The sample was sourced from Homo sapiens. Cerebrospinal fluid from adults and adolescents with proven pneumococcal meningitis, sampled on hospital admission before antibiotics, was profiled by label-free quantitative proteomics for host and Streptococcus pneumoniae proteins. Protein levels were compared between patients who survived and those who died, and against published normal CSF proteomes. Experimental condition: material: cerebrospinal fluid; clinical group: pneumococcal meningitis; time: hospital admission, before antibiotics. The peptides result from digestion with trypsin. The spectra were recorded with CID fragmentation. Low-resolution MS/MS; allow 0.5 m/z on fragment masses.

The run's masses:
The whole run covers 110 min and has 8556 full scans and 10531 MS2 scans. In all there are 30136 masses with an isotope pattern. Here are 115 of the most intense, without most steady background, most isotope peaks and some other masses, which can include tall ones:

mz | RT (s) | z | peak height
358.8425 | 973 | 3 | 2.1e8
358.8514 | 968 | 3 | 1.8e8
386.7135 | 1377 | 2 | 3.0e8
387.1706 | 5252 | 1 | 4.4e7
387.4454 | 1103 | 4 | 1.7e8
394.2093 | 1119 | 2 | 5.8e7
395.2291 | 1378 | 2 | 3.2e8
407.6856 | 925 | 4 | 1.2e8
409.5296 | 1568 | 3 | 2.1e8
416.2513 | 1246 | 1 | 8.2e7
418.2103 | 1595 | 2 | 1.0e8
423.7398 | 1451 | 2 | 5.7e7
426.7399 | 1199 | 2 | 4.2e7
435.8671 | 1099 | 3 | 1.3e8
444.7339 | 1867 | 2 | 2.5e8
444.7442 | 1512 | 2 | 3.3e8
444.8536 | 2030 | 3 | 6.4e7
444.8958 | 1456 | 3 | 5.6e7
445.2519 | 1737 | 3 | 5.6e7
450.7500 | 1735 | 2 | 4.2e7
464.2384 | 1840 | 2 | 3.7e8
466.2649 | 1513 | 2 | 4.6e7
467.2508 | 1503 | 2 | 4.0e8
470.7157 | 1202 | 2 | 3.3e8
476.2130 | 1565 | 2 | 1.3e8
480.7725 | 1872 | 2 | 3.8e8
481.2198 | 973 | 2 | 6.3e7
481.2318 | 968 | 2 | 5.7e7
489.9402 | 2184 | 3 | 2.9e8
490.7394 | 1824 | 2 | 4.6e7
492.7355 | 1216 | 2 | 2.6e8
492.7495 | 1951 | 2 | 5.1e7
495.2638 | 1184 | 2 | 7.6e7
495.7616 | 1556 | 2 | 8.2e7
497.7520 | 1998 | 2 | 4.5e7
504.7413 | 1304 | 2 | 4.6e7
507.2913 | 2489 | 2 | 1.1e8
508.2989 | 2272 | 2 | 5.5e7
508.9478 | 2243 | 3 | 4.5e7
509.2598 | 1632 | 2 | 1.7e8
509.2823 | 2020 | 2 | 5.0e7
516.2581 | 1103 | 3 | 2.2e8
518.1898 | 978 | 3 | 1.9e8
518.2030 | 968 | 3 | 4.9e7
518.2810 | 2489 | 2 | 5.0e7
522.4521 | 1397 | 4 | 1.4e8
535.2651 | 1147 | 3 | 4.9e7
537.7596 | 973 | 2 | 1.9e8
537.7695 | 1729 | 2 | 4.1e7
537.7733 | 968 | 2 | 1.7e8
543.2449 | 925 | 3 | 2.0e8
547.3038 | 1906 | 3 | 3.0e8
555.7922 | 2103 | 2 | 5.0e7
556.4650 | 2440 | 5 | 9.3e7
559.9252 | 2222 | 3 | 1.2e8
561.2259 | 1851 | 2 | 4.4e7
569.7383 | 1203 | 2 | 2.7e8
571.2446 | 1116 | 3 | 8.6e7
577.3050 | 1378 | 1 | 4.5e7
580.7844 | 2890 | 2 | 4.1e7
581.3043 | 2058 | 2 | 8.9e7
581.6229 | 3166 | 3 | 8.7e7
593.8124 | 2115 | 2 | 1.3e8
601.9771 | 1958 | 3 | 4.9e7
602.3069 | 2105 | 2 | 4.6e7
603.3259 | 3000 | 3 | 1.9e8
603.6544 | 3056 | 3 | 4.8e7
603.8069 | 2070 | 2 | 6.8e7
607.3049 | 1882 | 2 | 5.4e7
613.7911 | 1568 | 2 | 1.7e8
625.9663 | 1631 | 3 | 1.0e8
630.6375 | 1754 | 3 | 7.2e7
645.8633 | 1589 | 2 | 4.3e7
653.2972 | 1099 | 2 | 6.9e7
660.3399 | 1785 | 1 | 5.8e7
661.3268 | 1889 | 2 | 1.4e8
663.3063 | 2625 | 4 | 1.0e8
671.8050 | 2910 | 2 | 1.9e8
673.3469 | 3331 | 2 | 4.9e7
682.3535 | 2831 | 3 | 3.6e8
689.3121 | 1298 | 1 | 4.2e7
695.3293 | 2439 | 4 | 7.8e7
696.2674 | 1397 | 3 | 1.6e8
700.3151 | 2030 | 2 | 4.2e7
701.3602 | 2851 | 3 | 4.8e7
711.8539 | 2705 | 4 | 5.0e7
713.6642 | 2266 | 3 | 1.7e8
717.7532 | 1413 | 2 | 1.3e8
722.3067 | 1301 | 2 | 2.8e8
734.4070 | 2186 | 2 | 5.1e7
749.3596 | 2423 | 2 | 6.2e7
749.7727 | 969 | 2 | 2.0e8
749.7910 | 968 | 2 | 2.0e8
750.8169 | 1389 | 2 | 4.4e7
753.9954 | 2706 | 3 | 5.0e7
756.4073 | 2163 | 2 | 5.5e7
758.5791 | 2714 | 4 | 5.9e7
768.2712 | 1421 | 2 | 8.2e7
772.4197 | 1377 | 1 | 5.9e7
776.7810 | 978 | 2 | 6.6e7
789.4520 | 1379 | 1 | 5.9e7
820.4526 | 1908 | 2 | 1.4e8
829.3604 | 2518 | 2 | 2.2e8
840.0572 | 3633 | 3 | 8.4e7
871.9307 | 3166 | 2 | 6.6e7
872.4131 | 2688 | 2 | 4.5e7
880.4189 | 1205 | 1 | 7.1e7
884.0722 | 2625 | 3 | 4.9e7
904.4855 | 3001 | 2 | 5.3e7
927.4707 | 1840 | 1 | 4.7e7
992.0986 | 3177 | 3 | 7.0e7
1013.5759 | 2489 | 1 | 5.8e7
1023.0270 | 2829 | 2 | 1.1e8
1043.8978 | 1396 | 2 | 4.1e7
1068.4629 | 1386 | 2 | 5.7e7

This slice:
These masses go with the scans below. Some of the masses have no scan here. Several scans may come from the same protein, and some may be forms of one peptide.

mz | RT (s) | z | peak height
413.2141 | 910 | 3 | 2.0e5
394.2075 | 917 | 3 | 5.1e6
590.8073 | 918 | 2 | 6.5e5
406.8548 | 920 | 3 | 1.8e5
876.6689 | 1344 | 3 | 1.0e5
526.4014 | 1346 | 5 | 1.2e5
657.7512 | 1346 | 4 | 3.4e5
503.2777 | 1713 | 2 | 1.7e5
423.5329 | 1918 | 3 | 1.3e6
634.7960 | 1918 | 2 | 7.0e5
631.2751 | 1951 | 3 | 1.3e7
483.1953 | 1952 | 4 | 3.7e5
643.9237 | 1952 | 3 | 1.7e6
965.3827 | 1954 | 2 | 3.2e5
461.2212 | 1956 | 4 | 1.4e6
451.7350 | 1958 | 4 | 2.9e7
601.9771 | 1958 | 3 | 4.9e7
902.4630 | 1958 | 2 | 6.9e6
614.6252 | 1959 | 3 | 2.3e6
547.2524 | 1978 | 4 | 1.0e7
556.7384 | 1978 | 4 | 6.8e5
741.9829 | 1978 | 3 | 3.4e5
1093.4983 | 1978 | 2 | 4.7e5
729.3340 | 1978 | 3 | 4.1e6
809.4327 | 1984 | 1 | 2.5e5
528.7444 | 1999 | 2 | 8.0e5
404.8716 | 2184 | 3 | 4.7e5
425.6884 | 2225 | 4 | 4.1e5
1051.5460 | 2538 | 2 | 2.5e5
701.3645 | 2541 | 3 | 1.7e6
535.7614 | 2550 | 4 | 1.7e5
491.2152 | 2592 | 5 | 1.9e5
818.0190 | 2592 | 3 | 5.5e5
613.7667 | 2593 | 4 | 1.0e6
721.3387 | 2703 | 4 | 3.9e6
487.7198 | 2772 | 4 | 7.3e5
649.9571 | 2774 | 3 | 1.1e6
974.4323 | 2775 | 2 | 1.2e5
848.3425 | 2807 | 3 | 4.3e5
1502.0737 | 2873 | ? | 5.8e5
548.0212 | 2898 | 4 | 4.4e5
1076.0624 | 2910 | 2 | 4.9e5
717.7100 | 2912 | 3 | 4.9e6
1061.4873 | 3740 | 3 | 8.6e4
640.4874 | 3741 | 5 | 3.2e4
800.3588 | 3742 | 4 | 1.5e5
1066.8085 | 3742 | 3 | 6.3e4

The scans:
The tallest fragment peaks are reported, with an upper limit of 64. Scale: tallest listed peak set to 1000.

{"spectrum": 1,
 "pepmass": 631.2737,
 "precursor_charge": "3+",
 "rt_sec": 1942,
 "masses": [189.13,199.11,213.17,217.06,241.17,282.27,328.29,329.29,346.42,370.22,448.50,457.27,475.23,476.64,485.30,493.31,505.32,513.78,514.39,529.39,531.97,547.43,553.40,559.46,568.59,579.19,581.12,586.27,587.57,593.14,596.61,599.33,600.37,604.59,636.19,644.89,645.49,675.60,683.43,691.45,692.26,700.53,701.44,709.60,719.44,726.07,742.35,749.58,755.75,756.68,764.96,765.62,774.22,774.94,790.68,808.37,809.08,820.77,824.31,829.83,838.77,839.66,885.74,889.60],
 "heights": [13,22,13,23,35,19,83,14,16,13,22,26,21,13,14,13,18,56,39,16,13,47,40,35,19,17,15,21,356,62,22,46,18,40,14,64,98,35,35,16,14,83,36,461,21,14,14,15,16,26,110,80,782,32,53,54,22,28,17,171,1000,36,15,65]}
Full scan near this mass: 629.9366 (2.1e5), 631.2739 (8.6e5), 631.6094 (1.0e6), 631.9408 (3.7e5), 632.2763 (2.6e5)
Top candidate: DTEEEDFHVDQVTTVK (confidence 99%)
Protein: Alpha-1-antitrypsin (SERPINA1, P01009)
Identified fragments: y4 at 448.50, y5 at 547.43, y6 at 675.60, y7 at 790.68, y8 at 889.60, y10++ at 587.57, y11++ at 644.89, y12++ at 709.60, y13++ at 774.22, y14++ at 838.77, b4 at 475.23, b6 at 719.44, y12-H2O++ at 700.53, b3-H2O at 328.29, b4-H2O at 457.27, b5-H2O at 586.27, y14-H2O++ or y14-NH3++ at 829.83

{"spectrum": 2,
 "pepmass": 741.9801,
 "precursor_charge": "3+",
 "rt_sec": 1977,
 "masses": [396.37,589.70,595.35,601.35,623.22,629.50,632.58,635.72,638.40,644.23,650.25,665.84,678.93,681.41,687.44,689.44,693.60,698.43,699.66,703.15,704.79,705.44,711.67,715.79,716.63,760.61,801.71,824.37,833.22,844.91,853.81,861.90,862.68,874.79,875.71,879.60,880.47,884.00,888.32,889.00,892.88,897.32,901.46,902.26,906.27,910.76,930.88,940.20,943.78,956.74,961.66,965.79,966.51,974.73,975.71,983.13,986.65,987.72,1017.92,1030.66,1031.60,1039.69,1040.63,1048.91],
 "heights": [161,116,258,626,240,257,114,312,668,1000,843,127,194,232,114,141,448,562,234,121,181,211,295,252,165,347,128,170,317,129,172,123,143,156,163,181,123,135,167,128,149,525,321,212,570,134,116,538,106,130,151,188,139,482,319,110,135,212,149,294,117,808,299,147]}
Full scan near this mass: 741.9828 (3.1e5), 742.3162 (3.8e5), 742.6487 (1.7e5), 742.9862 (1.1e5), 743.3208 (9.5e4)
Top candidate: LYHSEAFTVNFGDTEEAKK + a calcium ion in place of two protons (+37.947 Da) (site open) (confidence 90%)
Protein: Alpha-1-antitrypsin (SERPINA1, P01009)
Identified fragments: y6 at 705.44, y11++ at 638.40, y15++ at 862.68, y16++ at 906.27, y17++ at 974.73, y17+++ at 650.25, b13++ at 760.61, b16++ at 940.20, b18++ at 1039.69, b18+++ at 693.60

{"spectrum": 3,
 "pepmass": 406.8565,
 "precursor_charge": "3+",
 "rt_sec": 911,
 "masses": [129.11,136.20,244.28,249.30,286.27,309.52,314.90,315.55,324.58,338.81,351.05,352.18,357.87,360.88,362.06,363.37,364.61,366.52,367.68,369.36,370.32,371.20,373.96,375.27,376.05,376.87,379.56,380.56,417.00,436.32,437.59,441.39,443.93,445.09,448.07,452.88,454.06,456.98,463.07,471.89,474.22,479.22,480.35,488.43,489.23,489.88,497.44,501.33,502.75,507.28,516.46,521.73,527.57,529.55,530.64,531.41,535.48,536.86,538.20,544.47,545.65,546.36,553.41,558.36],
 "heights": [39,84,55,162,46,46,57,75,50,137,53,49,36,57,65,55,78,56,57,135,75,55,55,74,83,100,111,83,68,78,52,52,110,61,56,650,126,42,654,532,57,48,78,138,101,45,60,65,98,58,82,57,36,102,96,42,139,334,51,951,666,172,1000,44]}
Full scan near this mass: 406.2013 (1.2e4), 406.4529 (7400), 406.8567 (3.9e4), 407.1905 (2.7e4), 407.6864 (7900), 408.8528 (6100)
Top candidate: LYKGQEFAPK, carrying a calcium ion in place of two protons (+37.947 Da) at an undetermined site (confidence 80%); another sequence or form (confidence 20%)
Protein: GPI inositol-deacylase (PGAP1, Q75T13), if the peptide is right
Identified fragments: y2 at 244.28, y8++ at 471.89, y9++ at 553.41, y9+++ at 369.36, b7++ at 452.88, b8++ at 488.43, b9++ at 536.86, b7-H2O++ at 443.93, a2 at 249.30, y6++ or b6++ at 379.56, Imm-Y at 136.20

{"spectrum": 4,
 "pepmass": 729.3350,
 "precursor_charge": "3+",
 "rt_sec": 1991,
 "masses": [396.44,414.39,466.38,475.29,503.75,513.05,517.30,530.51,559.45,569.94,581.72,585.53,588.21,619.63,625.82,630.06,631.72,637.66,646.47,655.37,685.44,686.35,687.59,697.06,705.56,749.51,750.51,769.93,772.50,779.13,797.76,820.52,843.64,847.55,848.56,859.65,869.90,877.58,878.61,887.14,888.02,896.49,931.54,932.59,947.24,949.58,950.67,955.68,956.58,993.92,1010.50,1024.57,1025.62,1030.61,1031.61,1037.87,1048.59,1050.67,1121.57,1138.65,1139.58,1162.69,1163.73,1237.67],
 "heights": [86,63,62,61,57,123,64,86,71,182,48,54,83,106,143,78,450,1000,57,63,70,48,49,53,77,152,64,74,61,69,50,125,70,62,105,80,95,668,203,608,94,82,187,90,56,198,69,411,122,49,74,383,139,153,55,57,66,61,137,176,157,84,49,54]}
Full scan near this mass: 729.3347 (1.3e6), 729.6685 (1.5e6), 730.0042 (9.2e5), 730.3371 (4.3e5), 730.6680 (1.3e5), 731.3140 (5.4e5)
Relative to scan 2, this peptide measures about 37.94 Da lighter. Shared peaks include scan 2's y6. Moved by the same mass, divided by the ion's charge: scan 2's y11++ to 619.63, y15++ to 843.64, y16++ to 887.14, y17++ to 955.68, y17+++ to 637.66.
Top candidate: LYHSEAFTVNFGDTEEAKK (confidence 99%)
Protein: Alpha-1-antitrypsin (SERPINA1, P01009)
Identified fragments: y6 at 705.56, y7 at 820.52, y8 at 877.58, y9 at 1024.57, y9++ at 513.05, y10 at 1138.65, y10++ at 569.94, y11 at 1237.67, y11++ at 619.63, y14++ at 779.13, y15++ at 843.64, y16++ at 887.14, y17++ at 955.68, y17+++ at 637.66, b3 at 414.39, b7 at 848.56, b8 at 949.58, b9 at 1048.59, b10 at 1162.69, b11++ at 655.37, b8-H2O at 931.54, b9-H2O at 1030.61, y8 iso1 at 878.61, b8-H2O iso1 at 932.59, b8 iso1 at 950.67, y9 iso1 at 1025.62, b9-H2O iso1 at 1031.61, y10 iso1 at 1139.58, b10 iso1 at 1163.73

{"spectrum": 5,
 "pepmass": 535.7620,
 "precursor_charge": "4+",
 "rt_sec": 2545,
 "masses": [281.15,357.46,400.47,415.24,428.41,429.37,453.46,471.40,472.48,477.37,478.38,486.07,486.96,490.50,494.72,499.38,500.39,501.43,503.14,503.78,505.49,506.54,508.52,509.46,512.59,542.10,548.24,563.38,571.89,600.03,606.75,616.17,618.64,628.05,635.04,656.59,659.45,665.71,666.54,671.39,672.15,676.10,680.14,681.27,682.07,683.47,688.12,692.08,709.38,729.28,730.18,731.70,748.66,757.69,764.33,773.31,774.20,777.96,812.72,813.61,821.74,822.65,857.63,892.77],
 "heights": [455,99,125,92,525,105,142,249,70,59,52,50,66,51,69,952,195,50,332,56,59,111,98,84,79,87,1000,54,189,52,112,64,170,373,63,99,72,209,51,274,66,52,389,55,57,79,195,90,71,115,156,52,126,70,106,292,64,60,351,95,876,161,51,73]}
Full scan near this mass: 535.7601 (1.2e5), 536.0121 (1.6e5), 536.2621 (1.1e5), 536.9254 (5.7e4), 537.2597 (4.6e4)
Top candidate: RTVAAPSVFIFPPSDEQLK plus a calcium ion in place of two protons (+37.947 Da), site not determined (confidence 90%)
Protein: Immunoglobulin kappa constant (IGKC, P01834)
Identified fragments: y10++ at 606.75, y11++ at 680.14, y12++ at 729.28, y13++ at 773.31, y14++ at 821.74, b4 at 428.41, b5 at 499.38, b15++ at 812.72, b4 iso1 at 429.37, b5 iso1 at 500.39

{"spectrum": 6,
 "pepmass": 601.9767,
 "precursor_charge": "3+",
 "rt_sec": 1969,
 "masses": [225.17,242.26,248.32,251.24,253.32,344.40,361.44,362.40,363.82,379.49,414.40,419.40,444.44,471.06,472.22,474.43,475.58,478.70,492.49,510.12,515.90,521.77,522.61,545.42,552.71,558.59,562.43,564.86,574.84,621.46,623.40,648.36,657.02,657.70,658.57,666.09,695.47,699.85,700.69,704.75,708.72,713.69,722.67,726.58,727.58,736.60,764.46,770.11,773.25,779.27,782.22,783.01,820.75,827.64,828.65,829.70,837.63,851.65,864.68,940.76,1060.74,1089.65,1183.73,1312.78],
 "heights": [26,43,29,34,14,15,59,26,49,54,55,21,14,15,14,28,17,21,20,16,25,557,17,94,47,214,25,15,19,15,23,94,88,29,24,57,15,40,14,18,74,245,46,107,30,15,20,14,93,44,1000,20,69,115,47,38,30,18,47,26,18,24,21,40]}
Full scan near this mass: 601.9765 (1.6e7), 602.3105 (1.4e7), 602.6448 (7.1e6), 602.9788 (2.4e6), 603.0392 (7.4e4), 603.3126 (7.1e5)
Top candidate: LQHLENELTHDIITK (confidence 99%)
Protein: Alpha-1-antitrypsin (SERPINA1, P01009)
Identified fragments: y2 at 248.32, y3 at 361.44, y6 at 726.58, y6++ at 363.82, y7 at 827.64, y7++ at 414.40, y8 at 940.76, y10 at 1183.73, y13++ at 782.22, y13+++ at 521.77, b2 at 242.26, b3 at 379.49, b4 at 492.49, b5 at 621.46, b7 at 864.68, b11++ at 666.09, b12++ at 722.67, b13++ at 779.27, y13-H2O++ at 773.25, y14-H2O+++ at 558.59, b14-H2O++ at 820.75, y11++ or b11-H2O++ at 657.02, y12++ or b12-H2O++ at 713.69, y6 iso1 at 727.58, y7 iso1 at 828.65

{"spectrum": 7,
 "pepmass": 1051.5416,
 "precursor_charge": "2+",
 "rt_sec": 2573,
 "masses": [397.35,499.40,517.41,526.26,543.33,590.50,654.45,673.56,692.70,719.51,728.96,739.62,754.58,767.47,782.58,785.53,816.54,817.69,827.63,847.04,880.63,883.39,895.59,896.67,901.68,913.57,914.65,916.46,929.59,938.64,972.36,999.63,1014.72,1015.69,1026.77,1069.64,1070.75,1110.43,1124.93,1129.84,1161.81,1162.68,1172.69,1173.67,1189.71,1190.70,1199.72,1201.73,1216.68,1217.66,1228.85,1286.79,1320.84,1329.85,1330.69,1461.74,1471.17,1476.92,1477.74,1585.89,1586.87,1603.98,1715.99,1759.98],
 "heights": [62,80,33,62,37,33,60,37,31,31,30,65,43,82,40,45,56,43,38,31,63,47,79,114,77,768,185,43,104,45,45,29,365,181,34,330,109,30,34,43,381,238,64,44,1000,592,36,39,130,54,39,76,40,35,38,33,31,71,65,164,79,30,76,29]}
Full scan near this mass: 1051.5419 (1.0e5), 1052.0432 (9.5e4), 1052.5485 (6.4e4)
Top candidate: RTVAAPSVFIFPPSDEQLK (confidence 90%)
Protein: Immunoglobulin kappa constant (IGKC, P01834)
Identified fragments: y4 at 517.41, y6 at 719.51, y7 at 816.54, y8 at 913.57, y11 at 1320.84, y14 at 1603.98, b5 at 499.40, b8 at 782.58, b9 at 929.59, b11 at 1189.71, b12 at 1286.79, b15 at 1585.89, y8-H2O at 895.59, b11-NH3 at 1172.69, a8 at 754.58, a9 at 901.68, y8 iso1 at 914.65, b11 iso1 at 1190.70

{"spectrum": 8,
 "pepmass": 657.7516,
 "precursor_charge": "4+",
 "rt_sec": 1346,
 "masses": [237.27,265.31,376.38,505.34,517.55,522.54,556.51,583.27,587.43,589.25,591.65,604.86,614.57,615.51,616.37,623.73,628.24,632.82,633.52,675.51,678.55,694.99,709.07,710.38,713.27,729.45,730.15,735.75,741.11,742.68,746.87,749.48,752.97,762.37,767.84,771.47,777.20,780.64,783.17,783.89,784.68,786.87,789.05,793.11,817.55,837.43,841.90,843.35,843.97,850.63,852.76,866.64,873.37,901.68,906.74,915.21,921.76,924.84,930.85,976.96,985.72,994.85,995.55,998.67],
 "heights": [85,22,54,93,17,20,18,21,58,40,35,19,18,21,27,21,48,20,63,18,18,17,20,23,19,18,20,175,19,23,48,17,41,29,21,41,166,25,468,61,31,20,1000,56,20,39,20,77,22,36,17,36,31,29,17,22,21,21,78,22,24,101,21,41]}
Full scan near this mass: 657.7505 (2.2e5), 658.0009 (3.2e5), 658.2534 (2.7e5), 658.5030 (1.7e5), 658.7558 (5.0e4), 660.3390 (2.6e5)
Top candidate: TYC[Carbamidomethyl]SEPEKVDKDNEDFQESNR with a calcium ion in place of two protons (+37.947 Da); the site is not settled (confidence 90%)
Protein: Ceruloplasmin (CP, P00450)
Identified fragments: y3 at 376.38, y4 at 505.34, y5 at 633.52, y6 at 780.64, y16++ at 994.85, y18+++ at 735.75, y19+++ at 789.05, b2 at 265.31, b8 at 995.55, b16++ at 998.67, y5-H2O at 615.51, a2 at 237.27

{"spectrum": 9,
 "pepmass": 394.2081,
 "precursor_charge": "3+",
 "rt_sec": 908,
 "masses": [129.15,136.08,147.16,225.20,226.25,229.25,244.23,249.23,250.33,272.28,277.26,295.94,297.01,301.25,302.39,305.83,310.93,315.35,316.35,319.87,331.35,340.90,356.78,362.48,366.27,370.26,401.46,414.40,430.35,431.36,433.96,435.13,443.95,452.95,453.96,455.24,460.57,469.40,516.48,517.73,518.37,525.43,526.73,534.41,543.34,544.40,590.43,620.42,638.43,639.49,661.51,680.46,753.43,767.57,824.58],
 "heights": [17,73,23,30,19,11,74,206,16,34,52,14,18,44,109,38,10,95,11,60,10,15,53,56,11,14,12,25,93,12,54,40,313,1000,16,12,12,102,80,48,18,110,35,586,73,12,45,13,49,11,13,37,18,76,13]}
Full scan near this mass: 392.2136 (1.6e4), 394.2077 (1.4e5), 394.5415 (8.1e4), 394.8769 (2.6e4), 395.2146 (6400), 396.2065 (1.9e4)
Top candidate: LYKGQEFAPK (confidence 99%)
Protein: GPI inositol-deacylase (PGAP1, Q75T13)
Identified fragments: y1 at 147.16, y2 at 244.23, y3 at 315.35, y8++ at 452.95, y8+++ at 302.39, y9++ at 534.41, y9+++ at 356.78, b2 at 277.26, b5 at 590.43, b7++ at 433.96, b8++ at 469.40, y8-H2O++ at 443.95, y9-H2O++ at 525.43, a2 at 249.23, Imm-Y at 136.08

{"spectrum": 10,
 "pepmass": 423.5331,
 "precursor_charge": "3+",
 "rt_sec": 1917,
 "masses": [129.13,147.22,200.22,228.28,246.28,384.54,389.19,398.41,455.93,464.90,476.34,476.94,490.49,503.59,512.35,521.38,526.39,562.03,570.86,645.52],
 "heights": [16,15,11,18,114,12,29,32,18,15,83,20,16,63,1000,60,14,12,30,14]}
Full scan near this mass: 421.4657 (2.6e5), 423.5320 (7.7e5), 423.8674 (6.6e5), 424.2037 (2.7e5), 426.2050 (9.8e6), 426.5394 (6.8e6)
Top candidate: NILTSNNIDVK plus a calcium ion in place of two protons (+37.947 Da), site not determined (confidence 90%)
Protein: Apolipoprotein D (APOD, P05090)
Identified fragments: y2 at 246.28, y4 at 512.35, y9++ at 521.38, b9-H2O++ at 503.59

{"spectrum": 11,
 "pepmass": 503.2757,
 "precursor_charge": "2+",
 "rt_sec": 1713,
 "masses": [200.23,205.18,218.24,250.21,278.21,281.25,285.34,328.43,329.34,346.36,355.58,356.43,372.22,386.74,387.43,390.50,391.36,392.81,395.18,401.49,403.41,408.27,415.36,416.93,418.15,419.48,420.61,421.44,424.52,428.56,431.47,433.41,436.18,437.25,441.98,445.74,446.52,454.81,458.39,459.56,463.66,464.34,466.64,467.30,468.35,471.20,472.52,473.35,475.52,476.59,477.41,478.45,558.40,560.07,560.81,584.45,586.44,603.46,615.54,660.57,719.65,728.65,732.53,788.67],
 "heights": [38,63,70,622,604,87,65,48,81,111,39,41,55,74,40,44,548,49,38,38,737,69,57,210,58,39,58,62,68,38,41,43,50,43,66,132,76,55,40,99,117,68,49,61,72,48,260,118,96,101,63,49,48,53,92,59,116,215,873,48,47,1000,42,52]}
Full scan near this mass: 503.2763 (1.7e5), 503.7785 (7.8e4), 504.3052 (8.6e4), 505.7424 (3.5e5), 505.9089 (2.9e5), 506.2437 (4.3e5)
Top candidate: [Carbamidomethyl]-GYILVGQAK (confidence 85%); another sequence or form (confidence 15%)
Protein: C4b-binding protein alpha chain (C4BPA, P04003)
Identified fragments: y2 at 218.24, y3 at 346.36, y4 at 403.41, y6 at 615.54, y7 at 728.65, b2 at 278.21, b3 at 391.36, b5 at 603.46, b6 at 660.57, b7 at 788.67, y2-H2O at 200.23, y3-NH3 at 329.34, a2 at 250.21

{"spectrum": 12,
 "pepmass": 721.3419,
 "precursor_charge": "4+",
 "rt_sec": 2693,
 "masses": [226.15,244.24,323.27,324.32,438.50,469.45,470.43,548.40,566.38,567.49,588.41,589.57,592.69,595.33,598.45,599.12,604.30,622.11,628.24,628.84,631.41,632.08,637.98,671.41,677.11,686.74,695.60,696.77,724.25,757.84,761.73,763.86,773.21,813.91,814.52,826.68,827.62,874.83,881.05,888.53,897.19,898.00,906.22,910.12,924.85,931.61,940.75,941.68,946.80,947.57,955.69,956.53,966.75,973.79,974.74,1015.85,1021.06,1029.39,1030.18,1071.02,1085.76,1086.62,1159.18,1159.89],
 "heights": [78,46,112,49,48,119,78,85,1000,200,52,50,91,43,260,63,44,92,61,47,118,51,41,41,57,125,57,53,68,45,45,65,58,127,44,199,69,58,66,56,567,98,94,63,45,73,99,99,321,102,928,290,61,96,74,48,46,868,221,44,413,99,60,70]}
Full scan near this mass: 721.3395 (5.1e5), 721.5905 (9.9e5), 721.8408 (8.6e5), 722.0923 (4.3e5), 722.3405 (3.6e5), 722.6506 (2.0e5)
Top candidate: no peptide assigned

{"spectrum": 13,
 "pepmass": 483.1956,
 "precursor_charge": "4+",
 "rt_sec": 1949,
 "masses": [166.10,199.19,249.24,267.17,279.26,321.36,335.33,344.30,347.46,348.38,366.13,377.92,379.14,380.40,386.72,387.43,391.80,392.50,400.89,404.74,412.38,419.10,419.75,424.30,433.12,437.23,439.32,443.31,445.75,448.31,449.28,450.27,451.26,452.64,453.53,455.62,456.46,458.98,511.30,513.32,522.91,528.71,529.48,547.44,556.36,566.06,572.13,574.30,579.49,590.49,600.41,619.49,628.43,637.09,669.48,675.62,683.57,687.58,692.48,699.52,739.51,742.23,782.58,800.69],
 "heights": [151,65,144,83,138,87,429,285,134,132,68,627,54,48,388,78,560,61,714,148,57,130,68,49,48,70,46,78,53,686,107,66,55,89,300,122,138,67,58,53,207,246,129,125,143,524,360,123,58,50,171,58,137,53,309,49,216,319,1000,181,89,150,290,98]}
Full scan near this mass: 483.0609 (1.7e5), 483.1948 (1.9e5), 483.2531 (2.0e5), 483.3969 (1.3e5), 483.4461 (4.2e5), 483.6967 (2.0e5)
Top candidate: DTEEEDFHVDQVTTVK with a calcium ion in place of two protons (+37.947 Da); the site is not settled (confidence 90%)
Protein: Alpha-1-antitrypsin (SERPINA1, P01009)
Identified fragments: y3 at 347.46, y4 at 448.31, y5 at 547.44, y14+++ at 572.13, b10++ at 628.43, b11++ at 692.48, b12++ at 742.23, y4 iso1 at 449.28

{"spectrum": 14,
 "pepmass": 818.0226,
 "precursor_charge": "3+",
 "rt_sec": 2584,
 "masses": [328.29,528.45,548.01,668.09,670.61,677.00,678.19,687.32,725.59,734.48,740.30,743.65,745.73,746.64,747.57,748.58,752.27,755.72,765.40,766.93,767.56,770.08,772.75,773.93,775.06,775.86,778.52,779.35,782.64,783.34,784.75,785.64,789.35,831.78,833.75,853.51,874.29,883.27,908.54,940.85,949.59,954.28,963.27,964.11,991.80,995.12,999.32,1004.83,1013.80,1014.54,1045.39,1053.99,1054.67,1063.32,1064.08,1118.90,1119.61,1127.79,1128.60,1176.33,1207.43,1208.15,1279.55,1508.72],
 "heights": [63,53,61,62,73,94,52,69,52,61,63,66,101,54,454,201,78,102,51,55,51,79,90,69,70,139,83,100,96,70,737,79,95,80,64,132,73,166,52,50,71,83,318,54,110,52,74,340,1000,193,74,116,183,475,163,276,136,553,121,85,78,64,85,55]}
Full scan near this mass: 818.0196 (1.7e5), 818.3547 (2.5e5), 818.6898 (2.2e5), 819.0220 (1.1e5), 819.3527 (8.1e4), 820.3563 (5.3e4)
Top candidate: TPEVTC[Carbamidomethyl]VVVDVSHEDPEVQFK with a potassium ion in place of a proton (+37.956 Da); the site is not settled (confidence 90%)
Protein: Immunoglobulin heavy constant gamma 3 (IGHG3, P01860)
Identified fragments: y6 at 747.57, y8 at 991.80, y12++ at 734.48, y14++ at 833.75, y15++ at 883.27, y16++ at 963.27, y17++ at 1013.80, y18++ at 1063.32, y19++ at 1127.79, y19+++ at 752.27, y20++ at 1176.33, b3 at 328.29, b5 at 528.45, b15++ at 853.51, y12-H2O++ at 725.59, y13-H2O++ at 775.06, y16-H2O++ at 954.28, y17-H2O++ at 1004.83, y19-H2O++ at 1118.90, y6 iso1 at 748.58

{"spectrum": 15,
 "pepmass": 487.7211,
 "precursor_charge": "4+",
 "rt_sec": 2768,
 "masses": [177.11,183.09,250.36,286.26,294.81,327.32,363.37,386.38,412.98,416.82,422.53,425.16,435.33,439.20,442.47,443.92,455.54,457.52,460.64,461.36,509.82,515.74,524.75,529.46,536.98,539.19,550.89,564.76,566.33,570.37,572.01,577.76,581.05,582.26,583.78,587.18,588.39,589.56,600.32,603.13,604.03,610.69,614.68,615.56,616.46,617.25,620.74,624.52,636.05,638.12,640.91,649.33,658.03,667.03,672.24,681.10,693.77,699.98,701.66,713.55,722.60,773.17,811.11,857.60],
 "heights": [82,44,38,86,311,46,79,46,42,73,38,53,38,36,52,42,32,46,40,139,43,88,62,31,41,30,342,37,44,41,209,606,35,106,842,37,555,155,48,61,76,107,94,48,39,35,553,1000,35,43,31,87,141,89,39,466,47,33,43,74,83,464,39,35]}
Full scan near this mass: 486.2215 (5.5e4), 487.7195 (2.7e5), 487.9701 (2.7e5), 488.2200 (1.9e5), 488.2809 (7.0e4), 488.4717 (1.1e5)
Top candidate: AQGFTEDTIVFLPQTDK, carrying a potassium ion in place of a proton (+37.956 Da) at an undetermined site (confidence 90%)
Protein: Prostaglandin-H2 D-isomerase (PTGDS, P41222)
Identified fragments: y5 at 588.39, y5++ at 294.81, y11++ at 658.03, y12++ at 722.60, y13++ at 773.17, b10++ at 550.89, b11++ at 624.52, b12++ at 681.10, b2-NH3 at 183.09, y5 iso1 at 589.56

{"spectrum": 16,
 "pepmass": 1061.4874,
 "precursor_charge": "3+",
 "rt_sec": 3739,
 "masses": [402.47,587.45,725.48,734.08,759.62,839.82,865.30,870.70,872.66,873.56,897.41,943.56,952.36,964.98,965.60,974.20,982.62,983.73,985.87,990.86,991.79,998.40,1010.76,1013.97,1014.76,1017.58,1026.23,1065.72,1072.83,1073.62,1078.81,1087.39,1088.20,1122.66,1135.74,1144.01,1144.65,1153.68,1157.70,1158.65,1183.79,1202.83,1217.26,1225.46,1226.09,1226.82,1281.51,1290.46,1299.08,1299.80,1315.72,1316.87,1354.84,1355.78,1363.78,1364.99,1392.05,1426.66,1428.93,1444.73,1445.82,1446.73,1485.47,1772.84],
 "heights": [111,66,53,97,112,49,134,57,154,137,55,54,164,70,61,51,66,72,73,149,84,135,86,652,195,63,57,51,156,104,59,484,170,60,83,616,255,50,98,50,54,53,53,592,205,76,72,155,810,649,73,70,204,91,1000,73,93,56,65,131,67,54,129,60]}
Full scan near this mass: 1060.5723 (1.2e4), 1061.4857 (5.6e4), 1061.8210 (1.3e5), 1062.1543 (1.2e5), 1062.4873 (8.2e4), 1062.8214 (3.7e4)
Top candidate: DVDKEFYLFPTVFDENESLLLEDNIR with a sodium ion in place of a proton (+21.982 Da); the site is not settled (confidence 90%)
Protein: Ceruloplasmin (CP, P00450)
Identified fragments: y3 at 402.47, y6 at 759.62, y7 at 872.66, y8 at 985.87, y9 at 1072.83, y11 at 1315.72, y12++ at 734.08, y14++ at 865.30, y17++ at 1013.97, y18++ at 1087.39, y19++ at 1144.01, y20++ at 1225.46, y21++ at 1299.08, b5 at 587.45, b7 at 897.41, b8 at 1010.76, b9 at 1157.70, y10-H2O at 1183.79, a10 at 1226.82, b9 iso1 at 1158.65, y11 iso1 at 1316.87

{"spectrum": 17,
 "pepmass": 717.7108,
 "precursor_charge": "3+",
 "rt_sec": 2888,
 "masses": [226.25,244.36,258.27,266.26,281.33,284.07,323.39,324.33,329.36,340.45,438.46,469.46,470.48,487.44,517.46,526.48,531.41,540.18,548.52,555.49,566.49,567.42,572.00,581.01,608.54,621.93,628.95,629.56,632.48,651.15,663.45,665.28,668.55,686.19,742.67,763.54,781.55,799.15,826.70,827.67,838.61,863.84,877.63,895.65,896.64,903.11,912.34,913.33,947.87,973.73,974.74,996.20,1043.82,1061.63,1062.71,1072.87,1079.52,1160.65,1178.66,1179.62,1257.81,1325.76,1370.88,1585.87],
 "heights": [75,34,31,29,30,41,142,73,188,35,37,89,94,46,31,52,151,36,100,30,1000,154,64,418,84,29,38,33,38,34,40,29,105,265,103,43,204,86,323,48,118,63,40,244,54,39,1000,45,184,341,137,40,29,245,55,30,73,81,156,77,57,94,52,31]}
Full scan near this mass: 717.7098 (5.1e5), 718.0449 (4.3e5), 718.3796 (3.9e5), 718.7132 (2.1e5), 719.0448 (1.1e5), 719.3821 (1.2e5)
Top candidate: C[Carbamidomethyl]PAPELLGGPSVFLFPPKPK (confidence 99%)
Protein: Immunoglobulin gamma-1 heavy chain (P0DOX5) (or a close relative)
Identified fragments: y2 at 244.36, y4 at 469.46, y5 at 566.49, y5++ at 284.07, y7 at 826.70, y8 at 973.73, y8++ at 487.44, y9 at 1072.87, y11++ at 628.95, y13 at 1370.88, y13++ at 686.19, y14++ at 742.67, y15++ at 799.15, y16++ at 863.84, y17++ at 912.34, y17+++ at 608.54, y18++ at 947.87, y19++ at 996.20, b2 at 258.27, b3 at 329.36, b5 at 555.49, b6 at 668.55, b7 at 781.55, b8 at 838.61, b9 at 895.65, b11 at 1079.52, b12 at 1178.66, b13 at 1325.76, b13++ at 663.45, b15 at 1585.87, y5-H2O at 548.52, b7-H2O at 763.54, b9-H2O at 877.63, b11-H2O at 1061.63, b11-H2O++ at 531.41, b12-H2O at 1160.65, y5 iso1 at 567.42, y7 iso1 at 827.67, b9 iso1 at 896.64, y8 iso1 at 974.74, b11-H2O iso1 at 1062.71, b12 iso1 at 1179.62

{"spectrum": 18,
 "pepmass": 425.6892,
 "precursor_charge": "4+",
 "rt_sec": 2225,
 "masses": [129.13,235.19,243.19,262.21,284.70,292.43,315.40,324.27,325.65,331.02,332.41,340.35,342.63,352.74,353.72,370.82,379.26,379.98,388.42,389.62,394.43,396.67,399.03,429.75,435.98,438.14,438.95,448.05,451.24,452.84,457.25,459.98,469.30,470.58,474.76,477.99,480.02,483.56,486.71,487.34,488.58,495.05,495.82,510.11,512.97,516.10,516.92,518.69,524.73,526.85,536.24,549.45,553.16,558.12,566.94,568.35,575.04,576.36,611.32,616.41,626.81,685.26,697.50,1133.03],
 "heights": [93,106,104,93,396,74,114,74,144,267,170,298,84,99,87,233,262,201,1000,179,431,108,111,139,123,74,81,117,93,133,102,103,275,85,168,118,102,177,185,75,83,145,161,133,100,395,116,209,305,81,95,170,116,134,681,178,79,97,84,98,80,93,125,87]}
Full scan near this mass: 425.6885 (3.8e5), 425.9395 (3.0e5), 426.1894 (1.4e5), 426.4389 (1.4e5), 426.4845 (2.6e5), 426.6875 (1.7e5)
Top candidate: no peptide assigned

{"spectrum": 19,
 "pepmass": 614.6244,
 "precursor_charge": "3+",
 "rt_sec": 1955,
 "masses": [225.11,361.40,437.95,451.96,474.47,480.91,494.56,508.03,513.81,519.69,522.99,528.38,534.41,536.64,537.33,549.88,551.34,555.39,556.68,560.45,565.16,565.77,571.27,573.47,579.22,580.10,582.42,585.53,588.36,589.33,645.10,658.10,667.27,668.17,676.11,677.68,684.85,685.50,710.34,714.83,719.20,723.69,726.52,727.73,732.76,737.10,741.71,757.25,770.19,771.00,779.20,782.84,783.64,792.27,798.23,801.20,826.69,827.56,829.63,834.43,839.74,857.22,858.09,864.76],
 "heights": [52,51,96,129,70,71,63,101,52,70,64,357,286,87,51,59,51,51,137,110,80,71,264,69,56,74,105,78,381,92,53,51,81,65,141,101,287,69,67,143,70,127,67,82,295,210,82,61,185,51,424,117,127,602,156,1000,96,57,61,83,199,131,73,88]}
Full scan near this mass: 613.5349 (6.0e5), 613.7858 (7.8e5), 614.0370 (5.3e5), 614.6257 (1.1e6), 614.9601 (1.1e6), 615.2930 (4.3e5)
Compared with scan 6, the neutral mass is about 37.94 Da heavier. Recurring here: scan 6's y6. Shifted by that mass, divided by the ion's charge: scan 6's b11++ to 684.85, b12++ to 741.71, b13++ to 798.23, y13++ to 801.20, y13+++ to 534.41.
Top candidate: LQHLENELTHDIITK plus a calcium ion in place of two protons (+37.947 Da), site not determined (confidence 90%)
Protein: Alpha-1-antitrypsin (SERPINA1, P01009)
Identified fragments: y6 at 726.52, y13++ at 801.20, y13+++ at 534.41, b7++ at 451.96, b11++ at 684.85, b12++ at 741.71, b13++ at 798.23, b2-NH3 at 225.11, y11++ or b11-H2O++ at 676.11

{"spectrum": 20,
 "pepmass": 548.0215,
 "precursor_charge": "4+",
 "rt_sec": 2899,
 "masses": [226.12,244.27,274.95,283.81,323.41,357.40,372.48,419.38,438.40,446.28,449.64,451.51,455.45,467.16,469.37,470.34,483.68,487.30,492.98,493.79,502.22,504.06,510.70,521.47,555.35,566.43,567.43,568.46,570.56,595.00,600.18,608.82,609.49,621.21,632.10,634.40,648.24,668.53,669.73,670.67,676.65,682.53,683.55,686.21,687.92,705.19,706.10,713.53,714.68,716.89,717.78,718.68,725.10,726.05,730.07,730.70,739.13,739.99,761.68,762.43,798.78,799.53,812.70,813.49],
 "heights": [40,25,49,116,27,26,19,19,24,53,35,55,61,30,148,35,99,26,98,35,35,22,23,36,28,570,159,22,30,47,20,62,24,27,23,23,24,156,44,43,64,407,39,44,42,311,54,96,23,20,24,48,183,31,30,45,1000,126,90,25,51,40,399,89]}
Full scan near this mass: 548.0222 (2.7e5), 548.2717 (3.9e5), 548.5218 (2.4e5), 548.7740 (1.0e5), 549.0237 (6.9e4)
Top candidate: none found

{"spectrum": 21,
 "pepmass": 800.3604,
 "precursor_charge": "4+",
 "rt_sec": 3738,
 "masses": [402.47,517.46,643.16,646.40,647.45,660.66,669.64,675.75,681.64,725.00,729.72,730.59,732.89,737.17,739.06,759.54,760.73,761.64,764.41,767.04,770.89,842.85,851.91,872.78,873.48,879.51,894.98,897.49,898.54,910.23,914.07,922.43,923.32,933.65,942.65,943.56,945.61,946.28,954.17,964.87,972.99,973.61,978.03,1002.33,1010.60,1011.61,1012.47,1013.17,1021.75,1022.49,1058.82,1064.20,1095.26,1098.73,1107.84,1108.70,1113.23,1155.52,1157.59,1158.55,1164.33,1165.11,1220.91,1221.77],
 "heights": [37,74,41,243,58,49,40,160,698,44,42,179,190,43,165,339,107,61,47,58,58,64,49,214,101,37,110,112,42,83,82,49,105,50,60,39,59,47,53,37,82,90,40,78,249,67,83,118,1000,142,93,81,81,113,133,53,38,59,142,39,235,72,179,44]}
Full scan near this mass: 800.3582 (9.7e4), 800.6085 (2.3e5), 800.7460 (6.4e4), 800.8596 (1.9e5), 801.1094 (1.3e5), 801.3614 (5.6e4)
Relative to scan 16, this peptide measures about 15.97 Da heavier. Recurring here: scan 16's b7, b8, b9, y3 and y6. Moved by the same mass, divided by the ion's charge: scan 16's y17++ to 1021.75, y18++ to 1095.26.
Top candidate: DVDKEFYLFPTVFDENESLLLEDNIR with a potassium ion in place of a proton (+37.956 Da); the site is not settled (confidence 90%)
Protein: Ceruloplasmin (CP, P00450)
Identified fragments: y3 at 402.47, y4 at 517.46, y5 at 646.40, y6 at 759.54, y15++ at 922.43, y16++ at 972.99, y17++ at 1021.75, y18++ at 1095.26, b7 at 897.49, b8 at 1010.60, b9 at 1157.59, b15++ at 923.32, b17++ at 1064.20, b18++ at 1107.84, b19++ at 1164.33, b20++ at 1220.91, b7-H2O at 879.51, b18-H2O++ at 1098.73, y5 iso1 at 647.45, y6 iso1 at 760.73, b7 iso1 at 898.54, b8 iso1 at 1011.61, b9 iso1 at 1158.55

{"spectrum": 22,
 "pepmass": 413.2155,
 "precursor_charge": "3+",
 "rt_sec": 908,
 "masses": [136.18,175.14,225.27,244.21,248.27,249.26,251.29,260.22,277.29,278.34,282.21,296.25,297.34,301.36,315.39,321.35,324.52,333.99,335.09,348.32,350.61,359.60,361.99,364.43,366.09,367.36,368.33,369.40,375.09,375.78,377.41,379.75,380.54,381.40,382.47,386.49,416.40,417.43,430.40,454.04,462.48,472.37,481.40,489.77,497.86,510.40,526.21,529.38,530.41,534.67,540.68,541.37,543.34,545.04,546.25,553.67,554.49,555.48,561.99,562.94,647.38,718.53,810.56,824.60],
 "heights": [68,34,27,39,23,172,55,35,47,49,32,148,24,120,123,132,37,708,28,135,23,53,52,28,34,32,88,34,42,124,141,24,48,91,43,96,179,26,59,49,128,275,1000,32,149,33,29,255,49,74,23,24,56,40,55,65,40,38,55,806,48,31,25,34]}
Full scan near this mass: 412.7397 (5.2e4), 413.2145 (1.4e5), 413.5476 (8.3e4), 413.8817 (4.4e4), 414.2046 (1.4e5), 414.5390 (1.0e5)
Top candidate: no peptide assigned

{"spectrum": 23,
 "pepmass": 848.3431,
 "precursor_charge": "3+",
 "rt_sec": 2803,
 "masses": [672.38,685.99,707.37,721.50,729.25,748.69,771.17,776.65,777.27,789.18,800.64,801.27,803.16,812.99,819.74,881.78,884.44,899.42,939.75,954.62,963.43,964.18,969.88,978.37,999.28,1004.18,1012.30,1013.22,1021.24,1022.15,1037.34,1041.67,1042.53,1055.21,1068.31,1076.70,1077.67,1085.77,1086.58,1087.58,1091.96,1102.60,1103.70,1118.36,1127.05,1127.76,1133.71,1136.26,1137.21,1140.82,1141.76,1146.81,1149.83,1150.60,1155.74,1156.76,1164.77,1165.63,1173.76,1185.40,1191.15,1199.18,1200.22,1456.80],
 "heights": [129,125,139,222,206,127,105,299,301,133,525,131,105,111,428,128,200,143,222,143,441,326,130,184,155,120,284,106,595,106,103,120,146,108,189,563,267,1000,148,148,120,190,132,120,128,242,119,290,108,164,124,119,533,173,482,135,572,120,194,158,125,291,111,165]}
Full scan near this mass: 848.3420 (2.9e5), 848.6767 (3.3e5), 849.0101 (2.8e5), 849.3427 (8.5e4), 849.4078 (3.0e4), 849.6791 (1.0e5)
Top candidate: unassigned

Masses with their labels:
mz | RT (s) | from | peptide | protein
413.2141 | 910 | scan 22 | unknown | -
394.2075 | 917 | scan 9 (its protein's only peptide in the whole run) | LYKGQEFAPK | PGAP1 (rests on one peptide)
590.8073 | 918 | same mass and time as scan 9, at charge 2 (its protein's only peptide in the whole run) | LYKGQEFAPK | PGAP1 (rests on one peptide)
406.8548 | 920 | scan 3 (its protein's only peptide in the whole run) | LYKGQEFAPK with a calcium ion in place of two protons (+37.947 Da) (unlocalised) (uncertain) | PGAP1, if the peptide is right (rests on one peptide)
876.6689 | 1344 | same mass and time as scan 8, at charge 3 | TYC[Carbamidomethyl]SEPEKVDKDNEDFQESNR with a calcium ion in place of two protons (+37.947 Da) (unlocalised) | CP
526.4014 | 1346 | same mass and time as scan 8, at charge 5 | TYC[Carbamidomethyl]SEPEKVDKDNEDFQESNR with a calcium ion in place of two protons (+37.947 Da); the site is not settled | CP
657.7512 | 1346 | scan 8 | TYC[Carbamidomethyl]SEPEKVDKDNEDFQESNR plus a calcium ion in place of two protons (+37.947 Da), site not determined | CP
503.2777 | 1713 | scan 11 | [Carbamidomethyl]-GYILVGQAK | C4BPA
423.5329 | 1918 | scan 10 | NILTSNNIDVK with a calcium ion in place of two protons (+37.947 Da) (unlocalised) | APOD
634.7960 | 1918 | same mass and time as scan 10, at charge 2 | NILTSNNIDVK, carrying a calcium ion in place of two protons (+37.947 Da) at an undetermined site | APOD
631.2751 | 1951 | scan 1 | DTEEEDFHVDQVTTVK | SERPINA1
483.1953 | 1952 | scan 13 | DTEEEDFHVDQVTTVK + a calcium ion in place of two protons (+37.947 Da) (site open) | SERPINA1
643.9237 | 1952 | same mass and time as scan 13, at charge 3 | DTEEEDFHVDQVTTVK, carrying a calcium ion in place of two protons (+37.947 Da) at an undetermined site | SERPINA1
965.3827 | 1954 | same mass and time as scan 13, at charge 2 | DTEEEDFHVDQVTTVK with a calcium ion in place of two protons (+37.947 Da) (unlocalised) | SERPINA1
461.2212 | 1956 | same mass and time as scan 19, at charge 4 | LQHLENELTHDIITK and a calcium ion in place of two protons (+37.947 Da), position not fixed by the fragments | SERPINA1
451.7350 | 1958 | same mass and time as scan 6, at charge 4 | LQHLENELTHDIITK | SERPINA1
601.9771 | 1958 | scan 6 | LQHLENELTHDIITK | SERPINA1
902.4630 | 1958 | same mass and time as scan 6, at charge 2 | LQHLENELTHDIITK | SERPINA1
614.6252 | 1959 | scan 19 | LQHLENELTHDIITK with a calcium ion in place of two protons (+37.947 Da) (unlocalised) | SERPINA1
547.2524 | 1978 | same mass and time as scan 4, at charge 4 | LYHSEAFTVNFGDTEEAKK | SERPINA1
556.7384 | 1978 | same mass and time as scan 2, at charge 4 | LYHSEAFTVNFGDTEEAKK plus a calcium ion in place of two protons (+37.947 Da), site not determined | SERPINA1
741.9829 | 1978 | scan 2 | LYHSEAFTVNFGDTEEAKK and a calcium ion in place of two protons (+37.947 Da), position not fixed by the fragments | SERPINA1
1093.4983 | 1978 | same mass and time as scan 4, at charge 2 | LYHSEAFTVNFGDTEEAKK | SERPINA1
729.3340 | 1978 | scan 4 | LYHSEAFTVNFGDTEEAKK | SERPINA1
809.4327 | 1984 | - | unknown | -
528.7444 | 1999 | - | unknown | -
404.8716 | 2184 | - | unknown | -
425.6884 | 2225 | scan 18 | unknown | -
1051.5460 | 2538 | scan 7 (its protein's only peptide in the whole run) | RTVAAPSVFIFPPSDEQLK | IGKC (rests on one peptide)
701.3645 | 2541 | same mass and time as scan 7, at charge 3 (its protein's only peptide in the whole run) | RTVAAPSVFIFPPSDEQLK | IGKC (rests on one peptide)
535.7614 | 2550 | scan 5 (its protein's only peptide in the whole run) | RTVAAPSVFIFPPSDEQLK + a calcium ion in place of two protons (+37.947 Da) (site open) | IGKC (rests on one peptide)
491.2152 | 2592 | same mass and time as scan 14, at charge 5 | TPEVTC[Carbamidomethyl]VVVDVSHEDPEVQFK and a potassium ion in place of a proton (+37.956 Da), position not fixed by the fragments | IGHG3
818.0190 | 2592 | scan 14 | TPEVTC[Carbamidomethyl]VVVDVSHEDPEVQFK and a potassium ion in place of a proton (+37.956 Da), position not fixed by the fragments | IGHG3
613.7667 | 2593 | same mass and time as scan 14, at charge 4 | TPEVTC[Carbamidomethyl]VVVDVSHEDPEVQFK and a potassium ion in place of a proton (+37.956 Da), position not fixed by the fragments | IGHG3
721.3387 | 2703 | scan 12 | unknown | -
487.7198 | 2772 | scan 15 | AQGFTEDTIVFLPQTDK + a potassium ion in place of a proton (+37.956 Da) (site open) | PTGDS
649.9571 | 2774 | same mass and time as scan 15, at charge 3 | AQGFTEDTIVFLPQTDK plus a potassium ion in place of a proton (+37.956 Da), site not determined | PTGDS
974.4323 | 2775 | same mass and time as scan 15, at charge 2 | AQGFTEDTIVFLPQTDK with a potassium ion in place of a proton (+37.956 Da) (unlocalised) | PTGDS
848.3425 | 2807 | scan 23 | unknown | -
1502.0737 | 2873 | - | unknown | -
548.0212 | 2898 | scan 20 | unknown | -
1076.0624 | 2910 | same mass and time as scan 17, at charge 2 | C[Carbamidomethyl]PAPELLGGPSVFLFPPKPK | Immunoglobulin gamma-1 heavy chain (P0DOX5) (or a close relative)
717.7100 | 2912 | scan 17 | C[Carbamidomethyl]PAPELLGGPSVFLFPPKPK | Immunoglobulin gamma-1 heavy chain (P0DOX5) (or a close relative)
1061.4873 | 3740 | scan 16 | DVDKEFYLFPTVFDENESLLLEDNIR + a sodium ion in place of a proton (+21.982 Da) (site open) | CP
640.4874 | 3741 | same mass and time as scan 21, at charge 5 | DVDKEFYLFPTVFDENESLLLEDNIR with a potassium ion in place of a proton (+37.956 Da) (unlocalised) | CP
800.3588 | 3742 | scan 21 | DVDKEFYLFPTVFDENESLLLEDNIR with a potassium ion in place of a proton (+37.956 Da); the site is not settled | CP
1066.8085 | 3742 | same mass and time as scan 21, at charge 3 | DVDKEFYLFPTVFDENESLLLEDNIR with a potassium ion in place of a proton (+37.956 Da); the site is not settled | CP

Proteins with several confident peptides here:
- Scans 1, 2, 4, 6, 13 and 19: 3 peptides of Alpha-1-antitrypsin (SERPINA1, P01009). These scans cover residues 161-179, 226-241 and 284-298 of its 418 residues.
- Scans 8, 16 and 21: 2 peptides of Ceruloplasmin (CP, P00450). These scans cover residues 238-258 and 573-598 of its 1065 residues.